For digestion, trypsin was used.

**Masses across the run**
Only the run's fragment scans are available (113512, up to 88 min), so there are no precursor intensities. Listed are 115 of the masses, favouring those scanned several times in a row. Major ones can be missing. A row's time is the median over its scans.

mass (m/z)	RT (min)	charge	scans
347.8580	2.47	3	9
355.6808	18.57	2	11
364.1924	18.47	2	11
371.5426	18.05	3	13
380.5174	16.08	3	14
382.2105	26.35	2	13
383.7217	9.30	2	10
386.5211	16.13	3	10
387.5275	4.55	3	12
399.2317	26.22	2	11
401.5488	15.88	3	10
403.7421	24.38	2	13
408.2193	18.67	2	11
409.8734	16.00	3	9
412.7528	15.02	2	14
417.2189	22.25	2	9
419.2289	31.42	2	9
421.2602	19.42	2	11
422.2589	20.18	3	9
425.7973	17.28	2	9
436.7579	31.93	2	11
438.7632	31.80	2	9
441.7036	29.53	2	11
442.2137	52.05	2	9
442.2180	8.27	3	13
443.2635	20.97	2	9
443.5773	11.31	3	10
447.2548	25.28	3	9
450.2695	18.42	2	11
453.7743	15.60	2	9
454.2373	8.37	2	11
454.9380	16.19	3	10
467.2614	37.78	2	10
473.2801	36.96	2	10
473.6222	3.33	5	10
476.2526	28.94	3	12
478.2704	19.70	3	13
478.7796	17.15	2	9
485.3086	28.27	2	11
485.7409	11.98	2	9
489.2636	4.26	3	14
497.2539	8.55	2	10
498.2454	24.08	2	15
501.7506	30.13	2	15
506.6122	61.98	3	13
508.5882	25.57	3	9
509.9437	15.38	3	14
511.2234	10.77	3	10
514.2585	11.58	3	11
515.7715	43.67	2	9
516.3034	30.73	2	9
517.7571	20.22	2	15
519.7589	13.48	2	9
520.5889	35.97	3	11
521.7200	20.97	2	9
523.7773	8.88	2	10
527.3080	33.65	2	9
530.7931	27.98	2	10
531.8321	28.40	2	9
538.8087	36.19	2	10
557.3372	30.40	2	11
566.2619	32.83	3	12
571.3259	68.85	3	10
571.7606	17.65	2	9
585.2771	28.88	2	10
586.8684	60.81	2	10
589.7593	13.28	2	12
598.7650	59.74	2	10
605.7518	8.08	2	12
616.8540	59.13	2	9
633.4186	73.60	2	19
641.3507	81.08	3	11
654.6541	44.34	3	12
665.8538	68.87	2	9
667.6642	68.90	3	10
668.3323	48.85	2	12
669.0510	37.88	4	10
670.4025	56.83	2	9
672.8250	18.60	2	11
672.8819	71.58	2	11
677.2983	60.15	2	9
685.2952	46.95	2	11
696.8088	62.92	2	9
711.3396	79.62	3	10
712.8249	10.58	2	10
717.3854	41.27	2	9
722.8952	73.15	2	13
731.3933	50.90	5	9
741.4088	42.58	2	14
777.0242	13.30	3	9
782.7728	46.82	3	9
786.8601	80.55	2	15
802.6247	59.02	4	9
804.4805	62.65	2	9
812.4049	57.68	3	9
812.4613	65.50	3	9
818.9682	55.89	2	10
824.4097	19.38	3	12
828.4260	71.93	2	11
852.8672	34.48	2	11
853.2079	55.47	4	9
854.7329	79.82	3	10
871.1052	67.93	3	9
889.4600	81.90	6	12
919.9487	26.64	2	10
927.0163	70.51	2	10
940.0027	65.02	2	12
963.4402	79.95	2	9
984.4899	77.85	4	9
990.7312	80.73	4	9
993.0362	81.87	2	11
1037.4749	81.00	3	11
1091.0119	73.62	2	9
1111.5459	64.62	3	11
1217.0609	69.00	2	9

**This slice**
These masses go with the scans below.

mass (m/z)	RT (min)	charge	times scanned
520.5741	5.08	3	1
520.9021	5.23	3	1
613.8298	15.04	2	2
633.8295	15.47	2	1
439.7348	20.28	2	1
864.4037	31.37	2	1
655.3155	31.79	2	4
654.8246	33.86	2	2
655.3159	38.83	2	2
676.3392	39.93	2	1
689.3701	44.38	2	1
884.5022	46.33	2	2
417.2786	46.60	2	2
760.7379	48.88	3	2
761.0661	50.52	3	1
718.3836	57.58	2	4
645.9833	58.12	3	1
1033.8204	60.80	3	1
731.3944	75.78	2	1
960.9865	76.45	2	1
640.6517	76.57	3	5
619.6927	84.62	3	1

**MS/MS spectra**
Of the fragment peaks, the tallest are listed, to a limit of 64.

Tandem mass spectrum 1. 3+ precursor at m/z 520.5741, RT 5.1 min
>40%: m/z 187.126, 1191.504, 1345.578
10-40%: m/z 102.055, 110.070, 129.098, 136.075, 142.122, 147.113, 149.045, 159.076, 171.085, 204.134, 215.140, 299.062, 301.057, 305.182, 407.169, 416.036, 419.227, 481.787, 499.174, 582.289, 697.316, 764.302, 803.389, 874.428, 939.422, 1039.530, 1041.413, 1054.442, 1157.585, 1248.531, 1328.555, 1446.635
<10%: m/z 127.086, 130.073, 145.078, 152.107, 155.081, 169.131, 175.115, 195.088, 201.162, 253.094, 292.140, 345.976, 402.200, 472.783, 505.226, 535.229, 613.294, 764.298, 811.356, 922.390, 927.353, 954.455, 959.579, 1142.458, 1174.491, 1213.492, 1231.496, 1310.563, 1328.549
Proposed peptide: ITPGHDQNDYNTGK, probability 0.99
Labelled peaks: {"147.113": "y1", "204.134": "y2", "305.182": "y3", "419.227": "y4", "582.289": "y5", "697.316": "y6", "811.356": "y7", "939.422": "y8", "1054.442": "y9", "1191.504": "y10", "1248.531": "y11", "1345.578": "y12", "1446.635": "y13", "215.140": "b2", "402.200": "y4-NH3", "922.390": "y8-NH3", "1174.491": "y10-NH3", "1231.496": "y11-NH3", "1328.549": "y12-NH3", "127.086": "PG-CO internal", "155.081": "PG internal", "159.076": "TG internal", "195.088": "GH internal", "253.094": "HD internal", "292.140": "PGH internal", "407.169": "PGHD internal", "535.229": "PGHDQ internal", "110.070": "imm. H", "136.075": "imm. Y"}

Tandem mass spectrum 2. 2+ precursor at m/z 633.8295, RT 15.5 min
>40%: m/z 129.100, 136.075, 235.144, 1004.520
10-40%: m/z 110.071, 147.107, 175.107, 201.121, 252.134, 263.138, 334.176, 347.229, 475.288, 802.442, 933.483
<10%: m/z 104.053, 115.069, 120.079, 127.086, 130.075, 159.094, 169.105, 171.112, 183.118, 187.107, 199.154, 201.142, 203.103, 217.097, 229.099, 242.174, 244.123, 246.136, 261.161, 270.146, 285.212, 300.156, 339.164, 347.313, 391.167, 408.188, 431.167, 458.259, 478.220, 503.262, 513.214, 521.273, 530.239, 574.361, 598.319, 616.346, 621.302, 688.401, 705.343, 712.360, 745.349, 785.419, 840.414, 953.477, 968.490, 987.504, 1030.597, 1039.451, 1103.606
Proposed peptide: YVAMNNVQSIK, probability 0.99
Labelled peaks: {"347.229": "y3", "475.288": "y4", "574.361": "y5", "688.401": "y6", "802.442": "y7", "933.483": "y8", "1004.520": "y9", "263.138": "b2", "334.176": "b3", "458.259": "y4-NH3", "785.419": "y7-NH3", "235.144": "a2", "171.112": "VA internal", "201.121": "SI internal", "104.053": "imm. M", "136.075": "imm. Y"}

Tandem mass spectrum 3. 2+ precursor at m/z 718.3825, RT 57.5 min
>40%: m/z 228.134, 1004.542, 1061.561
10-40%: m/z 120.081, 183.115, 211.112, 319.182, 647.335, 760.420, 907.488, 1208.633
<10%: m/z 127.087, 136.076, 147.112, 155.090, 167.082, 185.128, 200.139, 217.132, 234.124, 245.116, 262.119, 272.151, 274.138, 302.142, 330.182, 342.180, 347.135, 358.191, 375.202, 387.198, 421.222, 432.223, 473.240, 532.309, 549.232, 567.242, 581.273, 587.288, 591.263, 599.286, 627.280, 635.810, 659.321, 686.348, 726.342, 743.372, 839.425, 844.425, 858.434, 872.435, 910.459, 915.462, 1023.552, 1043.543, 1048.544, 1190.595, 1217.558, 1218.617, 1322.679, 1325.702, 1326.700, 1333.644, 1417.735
Proposed peptide: LNFGPFLDNVTAK, probability 0.99
Labelled peaks: {"147.112": "y1", "532.309": "y5", "647.335": "y6", "760.420": "y7", "907.488": "y8", "1004.542": "y9", "1061.561": "y10", "1208.633": "y11", "1322.679": "y12", "228.134": "b2", "375.202": "b3", "432.223": "b4", "1218.617": "b11", "1043.543": "y10-H2O", "659.321": "b6-NH3", "200.139": "a2", "234.124": "NF-CO internal", "262.119": "NF internal", "473.240": "PFLD internal", "686.348": "PFLDNV internal", "120.081": "imm. F"}

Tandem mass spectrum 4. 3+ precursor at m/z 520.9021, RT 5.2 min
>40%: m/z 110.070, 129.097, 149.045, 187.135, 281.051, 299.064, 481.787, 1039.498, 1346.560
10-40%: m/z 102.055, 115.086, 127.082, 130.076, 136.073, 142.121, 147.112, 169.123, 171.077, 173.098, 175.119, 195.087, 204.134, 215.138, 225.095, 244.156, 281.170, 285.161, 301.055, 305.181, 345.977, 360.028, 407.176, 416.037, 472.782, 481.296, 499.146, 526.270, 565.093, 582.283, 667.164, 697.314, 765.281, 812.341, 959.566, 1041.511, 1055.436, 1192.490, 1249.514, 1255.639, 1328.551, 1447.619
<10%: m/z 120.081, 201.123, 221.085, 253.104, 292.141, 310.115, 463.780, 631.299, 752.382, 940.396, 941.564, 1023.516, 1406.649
Relative to scan 1, this peptide measures about 0.98 Da heavier. Recurring here: scan 1's b2, y1, y2, y3, y5 and y6. Shifted by that mass: scan 1's y7 to 812.341, y8 to 940.396, y9 to 1055.436, y10 to 1192.490, y11 to 1249.514.
Proposed peptide: ITPGHDQN(+0.98)DYNTGK, probability 0.98
Labelled peaks: {"147.112": "y1", "204.134": "y2", "305.181": "y3", "582.283": "y5", "697.314": "y6", "812.341": "y7", "940.396": "y8", "1055.436": "y9", "1192.490": "y10", "1249.514": "y11", "1346.560": "y12", "1447.619": "y13", "215.138": "b2", "1328.551": "y12-H2O", "292.141": "PGH internal", "310.115": "GHD internal", "110.070": "imm. H", "136.073": "imm. Y"}

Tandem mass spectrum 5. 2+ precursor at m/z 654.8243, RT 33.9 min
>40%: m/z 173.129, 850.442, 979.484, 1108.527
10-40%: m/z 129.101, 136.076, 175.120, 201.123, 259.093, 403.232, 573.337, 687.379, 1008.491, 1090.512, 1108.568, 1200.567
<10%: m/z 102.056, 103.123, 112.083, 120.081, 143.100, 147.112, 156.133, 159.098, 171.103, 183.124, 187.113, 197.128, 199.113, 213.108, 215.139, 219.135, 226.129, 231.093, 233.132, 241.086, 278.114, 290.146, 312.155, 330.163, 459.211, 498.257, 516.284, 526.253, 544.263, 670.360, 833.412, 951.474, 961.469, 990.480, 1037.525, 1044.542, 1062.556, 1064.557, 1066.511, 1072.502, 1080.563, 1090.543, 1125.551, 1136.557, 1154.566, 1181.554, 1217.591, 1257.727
Proposed peptide: SLEEYNGLLDR, probability 0.99
Labelled peaks: {"175.120": "y1", "290.146": "y2", "403.232": "y3", "573.337": "y5", "687.379": "y6", "850.442": "y7", "979.484": "y8", "1108.527": "y9", "201.123": "b2", "330.163": "b3", "459.211": "b4", "833.412": "y7-NH3", "961.469": "y8-H2O", "1090.512": "y9-H2O", "312.155": "b3-H2O", "173.129": "a2", "259.093": "EE internal", "278.114": "YN internal", "102.056": "imm. E", "136.076": "imm. Y"}

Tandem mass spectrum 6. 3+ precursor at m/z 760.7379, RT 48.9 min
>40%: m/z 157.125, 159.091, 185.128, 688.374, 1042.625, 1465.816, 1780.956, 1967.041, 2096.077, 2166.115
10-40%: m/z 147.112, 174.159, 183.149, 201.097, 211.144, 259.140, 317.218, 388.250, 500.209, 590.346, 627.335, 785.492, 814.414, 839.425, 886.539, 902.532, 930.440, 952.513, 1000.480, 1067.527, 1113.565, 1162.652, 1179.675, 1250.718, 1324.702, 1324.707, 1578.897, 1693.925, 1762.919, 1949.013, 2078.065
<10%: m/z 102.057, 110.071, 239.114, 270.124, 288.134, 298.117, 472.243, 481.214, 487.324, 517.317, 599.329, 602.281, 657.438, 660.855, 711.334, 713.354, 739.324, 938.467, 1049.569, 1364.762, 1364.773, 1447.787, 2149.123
Proposed peptide: IAEWSDITNAHGVTGAGIVAGLK, probability 0.99
Labelled peaks: {"147.112": "y1", "317.218": "y3", "388.250": "y4", "487.324": "y5", "657.438": "y7", "785.492": "y9", "886.539": "y10", "1042.625": "y12", "1179.675": "y13", "590.346": "y13++", "1250.718": "y14", "1364.762": "y15", "1465.816": "y16", "1578.897": "y17", "1693.925": "y18", "1780.956": "y19", "1967.041": "y20", "2096.077": "y21", "185.128": "b2", "1162.652": "y13-NH3", "1447.787": "y16-H2O", "1949.013": "y20-H2O", "2078.065": "y21-H2O", "2149.123": "y22-H2O", "938.467": "b19-NH3++", "110.071": "imm. H", "159.091": "imm. W"}

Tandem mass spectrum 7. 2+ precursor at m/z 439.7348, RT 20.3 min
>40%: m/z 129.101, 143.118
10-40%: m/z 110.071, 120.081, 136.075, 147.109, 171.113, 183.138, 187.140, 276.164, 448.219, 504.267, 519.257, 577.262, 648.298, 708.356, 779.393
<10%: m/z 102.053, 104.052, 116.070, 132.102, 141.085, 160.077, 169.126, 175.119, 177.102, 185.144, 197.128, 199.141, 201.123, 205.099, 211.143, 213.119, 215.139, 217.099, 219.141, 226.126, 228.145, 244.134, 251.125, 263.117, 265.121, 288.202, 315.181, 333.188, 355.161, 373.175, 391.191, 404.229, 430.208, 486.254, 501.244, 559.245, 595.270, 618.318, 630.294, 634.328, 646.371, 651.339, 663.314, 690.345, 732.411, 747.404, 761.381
Proposed peptide: VAGFKDEI, probability 0.99
Labelled peaks: {"132.102": "y1", "504.267": "y4", "651.339": "y5", "708.356": "y6", "779.393": "y7", "171.113": "b2", "618.318": "b6", "486.254": "y4-H2O", "690.345": "y6-H2O", "761.381": "y7-H2O", "143.118": "a2", "404.229": "AGFK internal", "448.219": "GFKD internal", "120.081": "imm. F"}

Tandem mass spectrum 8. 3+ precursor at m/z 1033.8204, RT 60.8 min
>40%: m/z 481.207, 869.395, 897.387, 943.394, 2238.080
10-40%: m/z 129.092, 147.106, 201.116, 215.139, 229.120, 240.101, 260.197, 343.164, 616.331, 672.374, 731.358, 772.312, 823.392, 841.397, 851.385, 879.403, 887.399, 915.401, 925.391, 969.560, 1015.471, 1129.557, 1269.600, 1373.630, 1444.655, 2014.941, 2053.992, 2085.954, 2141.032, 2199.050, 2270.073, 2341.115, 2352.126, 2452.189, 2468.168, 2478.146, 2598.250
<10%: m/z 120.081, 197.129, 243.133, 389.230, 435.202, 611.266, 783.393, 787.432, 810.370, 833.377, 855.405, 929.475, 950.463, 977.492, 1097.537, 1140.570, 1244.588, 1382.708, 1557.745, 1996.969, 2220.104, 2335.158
Proposed peptide: ELEQEQAAIADAAAELAEDAEEQPADNKK isolated at M+2, probability 0.99
Labelled peaks: {"672.374": "y6", "929.475": "y8", "1129.557": "y10", "1244.588": "y11", "1373.630": "y12", "1444.655": "y13", "1557.745": "y14", "879.403": "y16++", "950.463": "y18++", "2014.941": "y19", "2085.954": "y20", "2199.050": "y21", "2270.073": "y22", "2341.115": "y23", "2598.250": "y25", "243.133": "b2", "1269.600": "b12", "783.393": "y7-NH3", "2452.189": "y24-NH3", "611.266": "b5-H2O", "810.370": "b7-H2O", "215.139": "a2", "343.164": "AAAE internal"}

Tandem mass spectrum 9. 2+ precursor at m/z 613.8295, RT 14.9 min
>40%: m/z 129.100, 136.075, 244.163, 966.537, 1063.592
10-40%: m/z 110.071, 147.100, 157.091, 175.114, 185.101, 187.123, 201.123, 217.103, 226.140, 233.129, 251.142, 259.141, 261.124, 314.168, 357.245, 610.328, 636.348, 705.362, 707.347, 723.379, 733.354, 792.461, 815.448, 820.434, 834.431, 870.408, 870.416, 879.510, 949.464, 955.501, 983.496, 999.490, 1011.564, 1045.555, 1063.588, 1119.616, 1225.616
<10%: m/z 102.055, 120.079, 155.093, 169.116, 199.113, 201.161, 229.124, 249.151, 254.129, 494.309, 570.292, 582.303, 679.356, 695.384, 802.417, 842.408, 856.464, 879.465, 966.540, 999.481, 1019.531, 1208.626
Proposed peptide: YPSSANLHLPK, probability 0.99
Labelled peaks: {"244.163": "y2", "357.245": "y3", "494.309": "y4", "792.461": "y7", "879.510": "y8", "966.537": "y9", "1063.588": "y10", "261.124": "b2", "733.354": "b7", "870.408": "b8", "983.496": "b9", "233.129": "a2", "955.501": "a9", "570.292": "PSSANL internal", "110.071": "imm. H", "136.075": "imm. Y"}

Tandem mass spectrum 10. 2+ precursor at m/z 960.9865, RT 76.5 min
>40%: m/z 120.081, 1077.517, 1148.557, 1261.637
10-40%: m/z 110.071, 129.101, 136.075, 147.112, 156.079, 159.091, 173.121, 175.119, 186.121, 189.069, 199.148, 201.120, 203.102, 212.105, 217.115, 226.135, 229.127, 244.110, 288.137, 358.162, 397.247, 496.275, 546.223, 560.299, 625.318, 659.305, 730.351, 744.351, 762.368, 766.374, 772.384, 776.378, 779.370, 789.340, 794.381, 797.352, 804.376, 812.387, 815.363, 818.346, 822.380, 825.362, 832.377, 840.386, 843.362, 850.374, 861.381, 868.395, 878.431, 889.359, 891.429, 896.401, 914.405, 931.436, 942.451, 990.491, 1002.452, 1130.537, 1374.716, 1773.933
Proposed peptide: GMVEELLASVESDYHIK isolated at M+1, probability 0.90
Labelled peaks: {"147.112": "y1", "762.368": "y6", "891.429": "y7", "990.491": "y8", "1077.517": "y9", "1148.557": "y10", "1261.637": "y11", "1374.716": "y12", "189.069": "b2", "288.137": "b3", "546.223": "b5", "659.305": "b6", "772.384": "b7", "129.101": "y1-H2O", "1130.537": "y10-H2O", "358.162": "VEE internal", "110.071": "imm. H", "136.075": "imm. Y"}

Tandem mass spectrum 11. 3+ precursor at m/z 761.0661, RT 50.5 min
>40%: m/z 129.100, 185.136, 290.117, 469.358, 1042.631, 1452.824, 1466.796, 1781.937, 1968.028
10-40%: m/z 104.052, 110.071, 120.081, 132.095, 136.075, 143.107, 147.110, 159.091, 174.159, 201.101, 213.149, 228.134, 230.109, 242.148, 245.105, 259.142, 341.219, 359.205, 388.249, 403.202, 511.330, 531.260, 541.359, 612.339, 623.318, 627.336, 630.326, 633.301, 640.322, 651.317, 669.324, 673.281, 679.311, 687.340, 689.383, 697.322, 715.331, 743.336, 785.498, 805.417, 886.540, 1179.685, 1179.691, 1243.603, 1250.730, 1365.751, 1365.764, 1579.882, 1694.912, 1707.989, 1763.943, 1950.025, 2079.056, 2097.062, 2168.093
Compared with scan 6, this peptide measures about 0.98 Da heavier. Recurring here: scan 6's y1, y4, y9, y10, y12, y13 and y14. Shifted by that mass: scan 6's y15 to 1365.751, y16 to 1466.796, y17 to 1579.882, y18 to 1694.912, y19 to 1781.937.
Proposed peptide: IAEWSDITN(+0.98)AHGVTGAGIVAGLK, probability 0.98
Labelled peaks: {"147.110": "y1", "388.249": "y4", "785.498": "y9", "886.540": "y10", "1042.631": "y12", "1179.685": "y13", "1250.730": "y14", "1365.751": "y15", "1466.796": "y16", "1579.882": "y17", "1694.912": "y18", "1781.937": "y19", "1968.028": "y20", "2097.062": "y21", "2168.093": "y22", "1763.943": "y19-H2O", "1950.025": "y20-H2O", "2079.056": "y21-H2O", "228.134": "VAG internal", "242.148": "AGI internal", "341.219": "AGIV internal", "110.071": "imm. H", "159.091": "imm. W"}

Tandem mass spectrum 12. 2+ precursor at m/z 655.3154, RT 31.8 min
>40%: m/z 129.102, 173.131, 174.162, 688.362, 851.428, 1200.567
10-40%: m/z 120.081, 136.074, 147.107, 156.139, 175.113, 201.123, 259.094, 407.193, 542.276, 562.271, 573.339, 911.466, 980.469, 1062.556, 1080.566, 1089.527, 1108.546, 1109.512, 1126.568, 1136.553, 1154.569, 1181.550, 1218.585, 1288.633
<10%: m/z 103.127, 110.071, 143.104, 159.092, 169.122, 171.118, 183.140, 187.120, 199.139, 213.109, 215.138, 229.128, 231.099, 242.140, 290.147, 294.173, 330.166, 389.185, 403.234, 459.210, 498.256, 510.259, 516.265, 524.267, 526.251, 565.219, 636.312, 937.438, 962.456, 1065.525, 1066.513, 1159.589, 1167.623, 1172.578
Relative to scan 5, this peptide measures about 0.98 Da heavier. The peaks in common include scan 5's b2, b3, b4, y2, y3 and y5. Shifted by that mass: that scan's y6 to 688.362, y7 to 851.428, y8 to 980.469, y9 to 1109.512.
Proposed peptide: SLEEYN(+0.98)GLLDR, probability 0.99
Labelled peaks: {"290.147": "y2", "403.234": "y3", "573.339": "y5", "688.362": "y6", "851.428": "y7", "980.469": "y8", "1109.512": "y9", "201.123": "b2", "330.166": "b3", "459.210": "b4", "962.456": "y8-H2O", "173.131": "a2", "136.074": "imm. Y"}

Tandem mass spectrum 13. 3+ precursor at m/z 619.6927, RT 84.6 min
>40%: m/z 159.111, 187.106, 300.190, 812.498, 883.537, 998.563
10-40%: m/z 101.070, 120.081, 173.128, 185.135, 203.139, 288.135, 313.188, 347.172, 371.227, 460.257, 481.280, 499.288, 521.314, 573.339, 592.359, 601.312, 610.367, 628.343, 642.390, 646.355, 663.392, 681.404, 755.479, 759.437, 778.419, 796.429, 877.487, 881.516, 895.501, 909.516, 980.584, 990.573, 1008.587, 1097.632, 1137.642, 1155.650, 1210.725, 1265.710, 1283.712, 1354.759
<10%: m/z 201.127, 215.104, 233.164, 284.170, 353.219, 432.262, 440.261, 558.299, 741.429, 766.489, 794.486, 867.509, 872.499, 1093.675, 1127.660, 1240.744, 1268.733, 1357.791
Proposed peptide: LSVLMGLYPAVRDPVVK, probability 0.25
Labelled peaks: {"173.128": "y3++", "812.498": "y7", "883.537": "y8", "980.584": "y9", "872.499": "y16++", "201.127": "b2", "300.190": "b3", "877.487": "b8", "794.486": "y7-H2O", "1283.712": "b12-NH3"}

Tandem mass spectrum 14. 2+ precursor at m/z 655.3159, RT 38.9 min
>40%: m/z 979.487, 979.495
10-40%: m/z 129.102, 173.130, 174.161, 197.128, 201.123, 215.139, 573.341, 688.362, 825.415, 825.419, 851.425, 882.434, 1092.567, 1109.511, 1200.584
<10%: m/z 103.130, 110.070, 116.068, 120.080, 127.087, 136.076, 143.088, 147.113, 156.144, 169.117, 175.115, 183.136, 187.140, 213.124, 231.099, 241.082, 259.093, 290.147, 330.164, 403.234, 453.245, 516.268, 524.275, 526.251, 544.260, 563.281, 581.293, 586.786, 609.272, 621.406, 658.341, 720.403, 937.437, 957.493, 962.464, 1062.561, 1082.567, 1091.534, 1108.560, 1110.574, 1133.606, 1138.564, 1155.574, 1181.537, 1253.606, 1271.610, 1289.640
The same precursor as scan 12, but 7 min later. Recurring here: that scan's b2, b3, y2, y3, y5, y6, y7 and y9.
Proposed peptide: SLEEYN(+0.98)GLLDR, probability 0.99
Labelled peaks: {"290.147": "y2", "403.234": "y3", "573.341": "y5", "688.362": "y6", "851.425": "y7", "1109.511": "y9", "201.123": "b2", "330.164": "b3", "962.464": "y8-H2O", "173.130": "a2", "136.076": "imm. Y"}

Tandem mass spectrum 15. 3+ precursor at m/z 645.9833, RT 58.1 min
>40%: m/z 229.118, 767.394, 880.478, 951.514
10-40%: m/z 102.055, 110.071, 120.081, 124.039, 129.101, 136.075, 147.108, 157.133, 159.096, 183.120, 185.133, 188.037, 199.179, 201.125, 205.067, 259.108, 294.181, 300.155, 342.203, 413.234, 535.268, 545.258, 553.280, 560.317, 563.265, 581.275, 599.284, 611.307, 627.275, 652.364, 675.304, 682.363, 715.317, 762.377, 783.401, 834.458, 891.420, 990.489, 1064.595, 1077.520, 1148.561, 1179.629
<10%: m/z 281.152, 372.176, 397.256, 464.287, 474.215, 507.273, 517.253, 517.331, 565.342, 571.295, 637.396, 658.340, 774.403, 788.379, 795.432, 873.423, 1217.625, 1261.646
Proposed peptide: GM(+15.99)VEELLASVESDYHIK, probability 0.99
Labelled peaks: {"397.256": "y3", "560.317": "y4", "762.377": "y6", "891.420": "y7", "990.489": "y8", "1077.520": "y9", "1148.561": "y10", "1261.646": "y11", "205.067": "b2", "675.304": "b6", "788.379": "b7", "129.101": "y1-H2O", "873.423": "y7-H2O", "611.307": "b6-CH4SO", "102.055": "imm. E", "110.071": "imm. H", "136.075": "imm. Y"}
Likely interfering peptide: IDIAIDSTGIFK (2+, m/z 646.86): b2 229.118, y2 294.181, b3 342.203, y4 464.287, y6 652.364, y7 767.394, y8 880.478, y9 951.514, y10 1064.595, y11 1179.629

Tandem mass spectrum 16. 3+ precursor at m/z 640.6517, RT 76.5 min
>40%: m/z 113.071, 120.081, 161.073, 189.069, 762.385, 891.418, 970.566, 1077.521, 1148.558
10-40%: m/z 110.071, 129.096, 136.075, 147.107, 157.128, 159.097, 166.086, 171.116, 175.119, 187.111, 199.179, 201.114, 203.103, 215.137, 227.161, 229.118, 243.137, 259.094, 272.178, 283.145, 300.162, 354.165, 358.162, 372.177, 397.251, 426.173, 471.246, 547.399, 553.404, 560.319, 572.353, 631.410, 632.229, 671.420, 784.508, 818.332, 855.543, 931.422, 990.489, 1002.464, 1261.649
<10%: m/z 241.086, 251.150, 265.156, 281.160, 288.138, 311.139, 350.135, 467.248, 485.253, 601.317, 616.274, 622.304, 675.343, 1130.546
Compared with scan 15, the neutral mass is about 15.99 Da lighter. The peaks in common include scan 15's y4, y6, y7, y8, y9, y10 and y11. Moved by the same mass: scan 15's b2 to 189.069.
Proposed peptide: GMVEELLASVESDYHIK, probability 0.99
Labelled peaks: {"560.319": "y4", "675.343": "y5", "762.385": "y6", "891.418": "y7", "990.489": "y8", "1077.521": "y9", "1148.558": "y10", "1261.649": "y11", "189.069": "b2", "288.138": "b3", "1130.546": "y10-H2O", "161.073": "a2", "354.165": "EEL-H2O internal", "358.162": "VEE internal", "372.177": "EEL internal", "471.246": "VEEL internal", "110.071": "imm. H", "136.075": "imm. Y"}
Likely interfering peptide: FYDAIVNALVR (2+, m/z 640.85): y1 175.119, b2 311.139, y5 572.353, y6 671.420, y7 784.508, y8 855.543, y9 970.566

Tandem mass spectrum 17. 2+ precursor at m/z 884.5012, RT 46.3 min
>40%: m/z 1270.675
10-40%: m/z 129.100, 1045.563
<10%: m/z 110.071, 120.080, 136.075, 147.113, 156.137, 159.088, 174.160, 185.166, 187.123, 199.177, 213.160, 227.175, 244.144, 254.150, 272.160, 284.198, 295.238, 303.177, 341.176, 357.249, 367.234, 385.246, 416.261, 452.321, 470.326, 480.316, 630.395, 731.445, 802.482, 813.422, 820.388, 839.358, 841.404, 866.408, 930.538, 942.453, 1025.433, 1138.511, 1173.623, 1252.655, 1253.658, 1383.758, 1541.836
Proposed peptide: LLGTLPQDQATTLLQR, probability 0.99
Labelled peaks: {"303.177": "y2", "416.261": "y3", "630.395": "y5", "731.445": "y6", "802.482": "y7", "930.538": "y8", "1045.563": "y9", "1173.623": "y10", "1270.675": "y11", "1383.758": "y12", "1541.836": "y14", "227.175": "b2", "284.198": "b3", "385.246": "b4", "1252.655": "y11-H2O", "1253.658": "y11-NH3", "367.234": "b4-H2O", "480.316": "b5-H2O", "199.177": "a2", "357.249": "a4", "254.150": "LGT-H2O internal", "272.160": "LGT internal"}

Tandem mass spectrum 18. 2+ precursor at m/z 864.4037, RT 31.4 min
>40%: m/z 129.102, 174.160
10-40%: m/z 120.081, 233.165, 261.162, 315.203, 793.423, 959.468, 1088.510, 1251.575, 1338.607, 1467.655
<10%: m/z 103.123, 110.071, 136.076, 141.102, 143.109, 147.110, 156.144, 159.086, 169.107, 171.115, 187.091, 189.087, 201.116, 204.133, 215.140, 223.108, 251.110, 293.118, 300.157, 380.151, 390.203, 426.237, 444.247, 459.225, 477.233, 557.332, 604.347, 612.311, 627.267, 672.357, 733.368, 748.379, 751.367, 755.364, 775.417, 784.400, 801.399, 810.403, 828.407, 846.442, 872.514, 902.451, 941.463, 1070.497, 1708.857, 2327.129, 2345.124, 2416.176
Proposed peptide: FLESYEGTEDLEPAK, probability 0.99
Labelled peaks: {"147.110": "y1", "315.203": "y3", "444.247": "y4", "557.332": "y5", "672.357": "y6", "801.399": "y7", "902.451": "y8", "959.468": "y9", "1088.510": "y10", "1251.575": "y11", "1338.607": "y12", "1467.655": "y13", "261.162": "b2", "390.203": "b3", "477.233": "b4", "129.102": "y1-H2O", "426.237": "y4-H2O", "941.463": "y9-H2O", "1070.497": "y10-H2O", "459.225": "b4-H2O", "233.165": "a2", "120.081": "imm. F", "136.076": "imm. Y"}

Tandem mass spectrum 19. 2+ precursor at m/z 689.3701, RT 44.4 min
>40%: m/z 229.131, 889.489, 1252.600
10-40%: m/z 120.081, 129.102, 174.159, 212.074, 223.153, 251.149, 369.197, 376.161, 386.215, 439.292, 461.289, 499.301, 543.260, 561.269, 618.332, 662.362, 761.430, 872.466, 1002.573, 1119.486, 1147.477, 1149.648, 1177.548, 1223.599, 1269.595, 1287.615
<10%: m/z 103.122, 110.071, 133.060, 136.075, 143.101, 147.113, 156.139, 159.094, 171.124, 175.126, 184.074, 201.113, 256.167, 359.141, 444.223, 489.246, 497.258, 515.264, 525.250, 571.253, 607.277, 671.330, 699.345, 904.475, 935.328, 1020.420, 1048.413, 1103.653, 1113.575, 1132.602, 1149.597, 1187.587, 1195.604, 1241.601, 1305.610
Proposed peptide: NNFIQVYIPNR, probability 0.99
Labelled peaks: {"386.215": "y3", "499.301": "y4", "662.362": "y5", "761.430": "y6", "889.489": "y7", "1002.573": "y8", "1149.648": "y9", "376.161": "b3", "489.246": "b4", "872.466": "y7-NH3", "699.345": "b6-NH3", "120.081": "imm. F", "136.075": "imm. Y"}

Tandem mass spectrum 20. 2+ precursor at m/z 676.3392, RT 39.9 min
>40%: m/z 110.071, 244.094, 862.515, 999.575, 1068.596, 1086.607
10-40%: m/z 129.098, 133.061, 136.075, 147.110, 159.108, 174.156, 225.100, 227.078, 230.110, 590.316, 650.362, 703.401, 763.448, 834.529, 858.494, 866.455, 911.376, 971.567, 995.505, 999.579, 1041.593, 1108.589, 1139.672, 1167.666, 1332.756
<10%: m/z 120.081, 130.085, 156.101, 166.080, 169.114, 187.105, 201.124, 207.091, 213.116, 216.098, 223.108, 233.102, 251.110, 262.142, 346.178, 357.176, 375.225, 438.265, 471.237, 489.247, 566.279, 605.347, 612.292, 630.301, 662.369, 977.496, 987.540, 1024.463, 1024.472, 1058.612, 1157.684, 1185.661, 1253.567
Proposed peptide: DQLEYLSQIDK, probability 0.99
Labelled peaks: {"147.110": "y1", "262.142": "y2", "375.225": "y3", "590.316": "y5", "703.401": "y6", "866.455": "y7", "995.505": "y8", "1108.589": "y9", "244.094": "b2", "357.176": "b3", "130.085": "y1-NH3", "977.496": "y8-H2O", "489.247": "y8-H2O++", "216.098": "a2", "136.075": "imm. Y"}

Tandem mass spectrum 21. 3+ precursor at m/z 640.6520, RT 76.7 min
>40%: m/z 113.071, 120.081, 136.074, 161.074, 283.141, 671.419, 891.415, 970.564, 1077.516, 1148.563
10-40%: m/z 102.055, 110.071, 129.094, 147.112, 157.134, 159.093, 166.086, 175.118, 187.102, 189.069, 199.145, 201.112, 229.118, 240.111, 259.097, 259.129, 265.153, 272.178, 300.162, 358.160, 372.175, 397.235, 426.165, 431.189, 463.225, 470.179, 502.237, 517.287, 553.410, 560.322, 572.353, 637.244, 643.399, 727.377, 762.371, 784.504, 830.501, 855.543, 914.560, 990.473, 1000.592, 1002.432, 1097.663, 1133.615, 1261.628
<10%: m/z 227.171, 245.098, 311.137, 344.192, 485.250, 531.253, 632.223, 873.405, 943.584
The same precursor as scan 16 and at about the same time. The peaks in common include that scan's b2, y4, y6, y7, y8, y9, y10 and y11.
Proposed peptide: GMVEELLASVESDYHIK, probability 0.99
Labelled peaks: {"147.112": "y1", "560.322": "y4", "762.371": "y6", "891.415": "y7", "990.473": "y8", "1077.516": "y9", "1148.563": "y10", "1261.628": "y11", "189.069": "b2", "873.405": "y7-H2O", "161.074": "a2", "358.160": "VEE internal", "372.175": "EEL internal", "102.055": "imm. E", "110.071": "imm. H", "136.074": "imm. Y"}
Likely interfering peptide: FYDAIVNALVR (2+, m/z 640.85): y1 175.118, b2 311.137, b3 426.165, y5 572.353, y6 671.419, y7 784.504, y8 855.543, y9 970.564

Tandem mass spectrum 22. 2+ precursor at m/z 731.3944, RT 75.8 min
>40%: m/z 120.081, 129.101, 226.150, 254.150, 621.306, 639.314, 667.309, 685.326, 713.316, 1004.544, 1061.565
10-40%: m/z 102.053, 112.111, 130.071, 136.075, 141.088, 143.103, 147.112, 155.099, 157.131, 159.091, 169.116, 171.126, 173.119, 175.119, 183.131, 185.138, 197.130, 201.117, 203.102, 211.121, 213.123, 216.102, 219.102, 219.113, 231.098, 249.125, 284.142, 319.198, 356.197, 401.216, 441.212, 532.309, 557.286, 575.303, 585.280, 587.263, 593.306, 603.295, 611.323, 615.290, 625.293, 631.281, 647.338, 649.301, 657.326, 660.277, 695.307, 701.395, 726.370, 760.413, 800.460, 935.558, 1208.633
Relative to scan 3, the neutral mass is about 26.02 Da heavier. The peaks in common include scan 3's y1, y5, y6, y7, y9, y10 and y11. Moved by the same mass: that scan's b2 to 254.150, b3 to 401.216.
Proposed peptide: (+26.02)-LNFGPFLDNVTAK, probability 0.80
Labelled peaks: {"147.112": "y1", "319.198": "y3", "532.309": "y5", "647.338": "y6", "760.413": "y7", "1004.544": "y9", "1061.565": "y10", "1208.633": "y11", "254.150": "b2", "401.216": "b3", "129.101": "y1-H2O", "441.212": "b4-NH3", "685.326": "b6-NH3", "112.111": "a1", "120.081": "imm. F"}

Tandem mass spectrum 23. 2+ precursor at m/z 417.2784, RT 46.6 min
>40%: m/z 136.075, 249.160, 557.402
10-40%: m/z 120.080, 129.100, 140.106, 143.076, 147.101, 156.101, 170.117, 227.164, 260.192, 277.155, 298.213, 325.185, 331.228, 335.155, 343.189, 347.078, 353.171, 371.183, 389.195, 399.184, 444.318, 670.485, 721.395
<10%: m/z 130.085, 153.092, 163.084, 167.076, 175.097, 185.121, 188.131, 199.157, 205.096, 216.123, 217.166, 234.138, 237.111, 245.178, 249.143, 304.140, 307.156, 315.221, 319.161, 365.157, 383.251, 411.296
Proposed peptide: YLLLAIK, probability 0.95
Labelled peaks: {"444.318": "y4", "557.402": "y5", "670.485": "y6", "277.155": "b2", "130.085": "y1-NH3", "249.160": "a2", "298.213": "LLA internal", "411.296": "LLLA internal", "136.075": "imm. Y"}

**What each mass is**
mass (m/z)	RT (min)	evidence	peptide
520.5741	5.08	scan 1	ITPGHDQNDYNTGK
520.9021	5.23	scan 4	ITPGHDQN(+0.98)DYNTGK
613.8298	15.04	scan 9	YPSSANLHLPK
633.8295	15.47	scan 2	YVAMNNVQSIK
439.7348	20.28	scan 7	VAGFKDEI
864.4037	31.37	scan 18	FLESYEGTEDLEPAK
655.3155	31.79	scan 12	SLEEYN(+0.98)GLLDR
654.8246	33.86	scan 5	SLEEYNGLLDR
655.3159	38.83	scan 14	SLEEYN(+0.98)GLLDR
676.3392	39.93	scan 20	DQLEYLSQIDK
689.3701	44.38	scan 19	NNFIQVYIPNR
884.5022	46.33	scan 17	LLGTLPQDQATTLLQR
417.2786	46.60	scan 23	YLLLAIK
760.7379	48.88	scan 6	IAEWSDITNAHGVTGAGIVAGLK
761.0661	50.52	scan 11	IAEWSDITN(+0.98)AHGVTGAGIVAGLK
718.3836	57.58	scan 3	LNFGPFLDNVTAK
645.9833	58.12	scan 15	GM(+15.99)VEELLASVESDYHIK
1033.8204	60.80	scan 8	ELEQEQAAIADAAAELAEDAEEQPADNKK isolated at M+2
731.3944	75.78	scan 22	(+26.02)-LNFGPFLDNVTAK (uncertain)
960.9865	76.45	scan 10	GMVEELLASVESDYHIK isolated at M+1
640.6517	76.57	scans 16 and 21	GMVEELLASVESDYHIK
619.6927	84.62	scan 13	LSVLMGLYPAVRDPVVK (only a guess)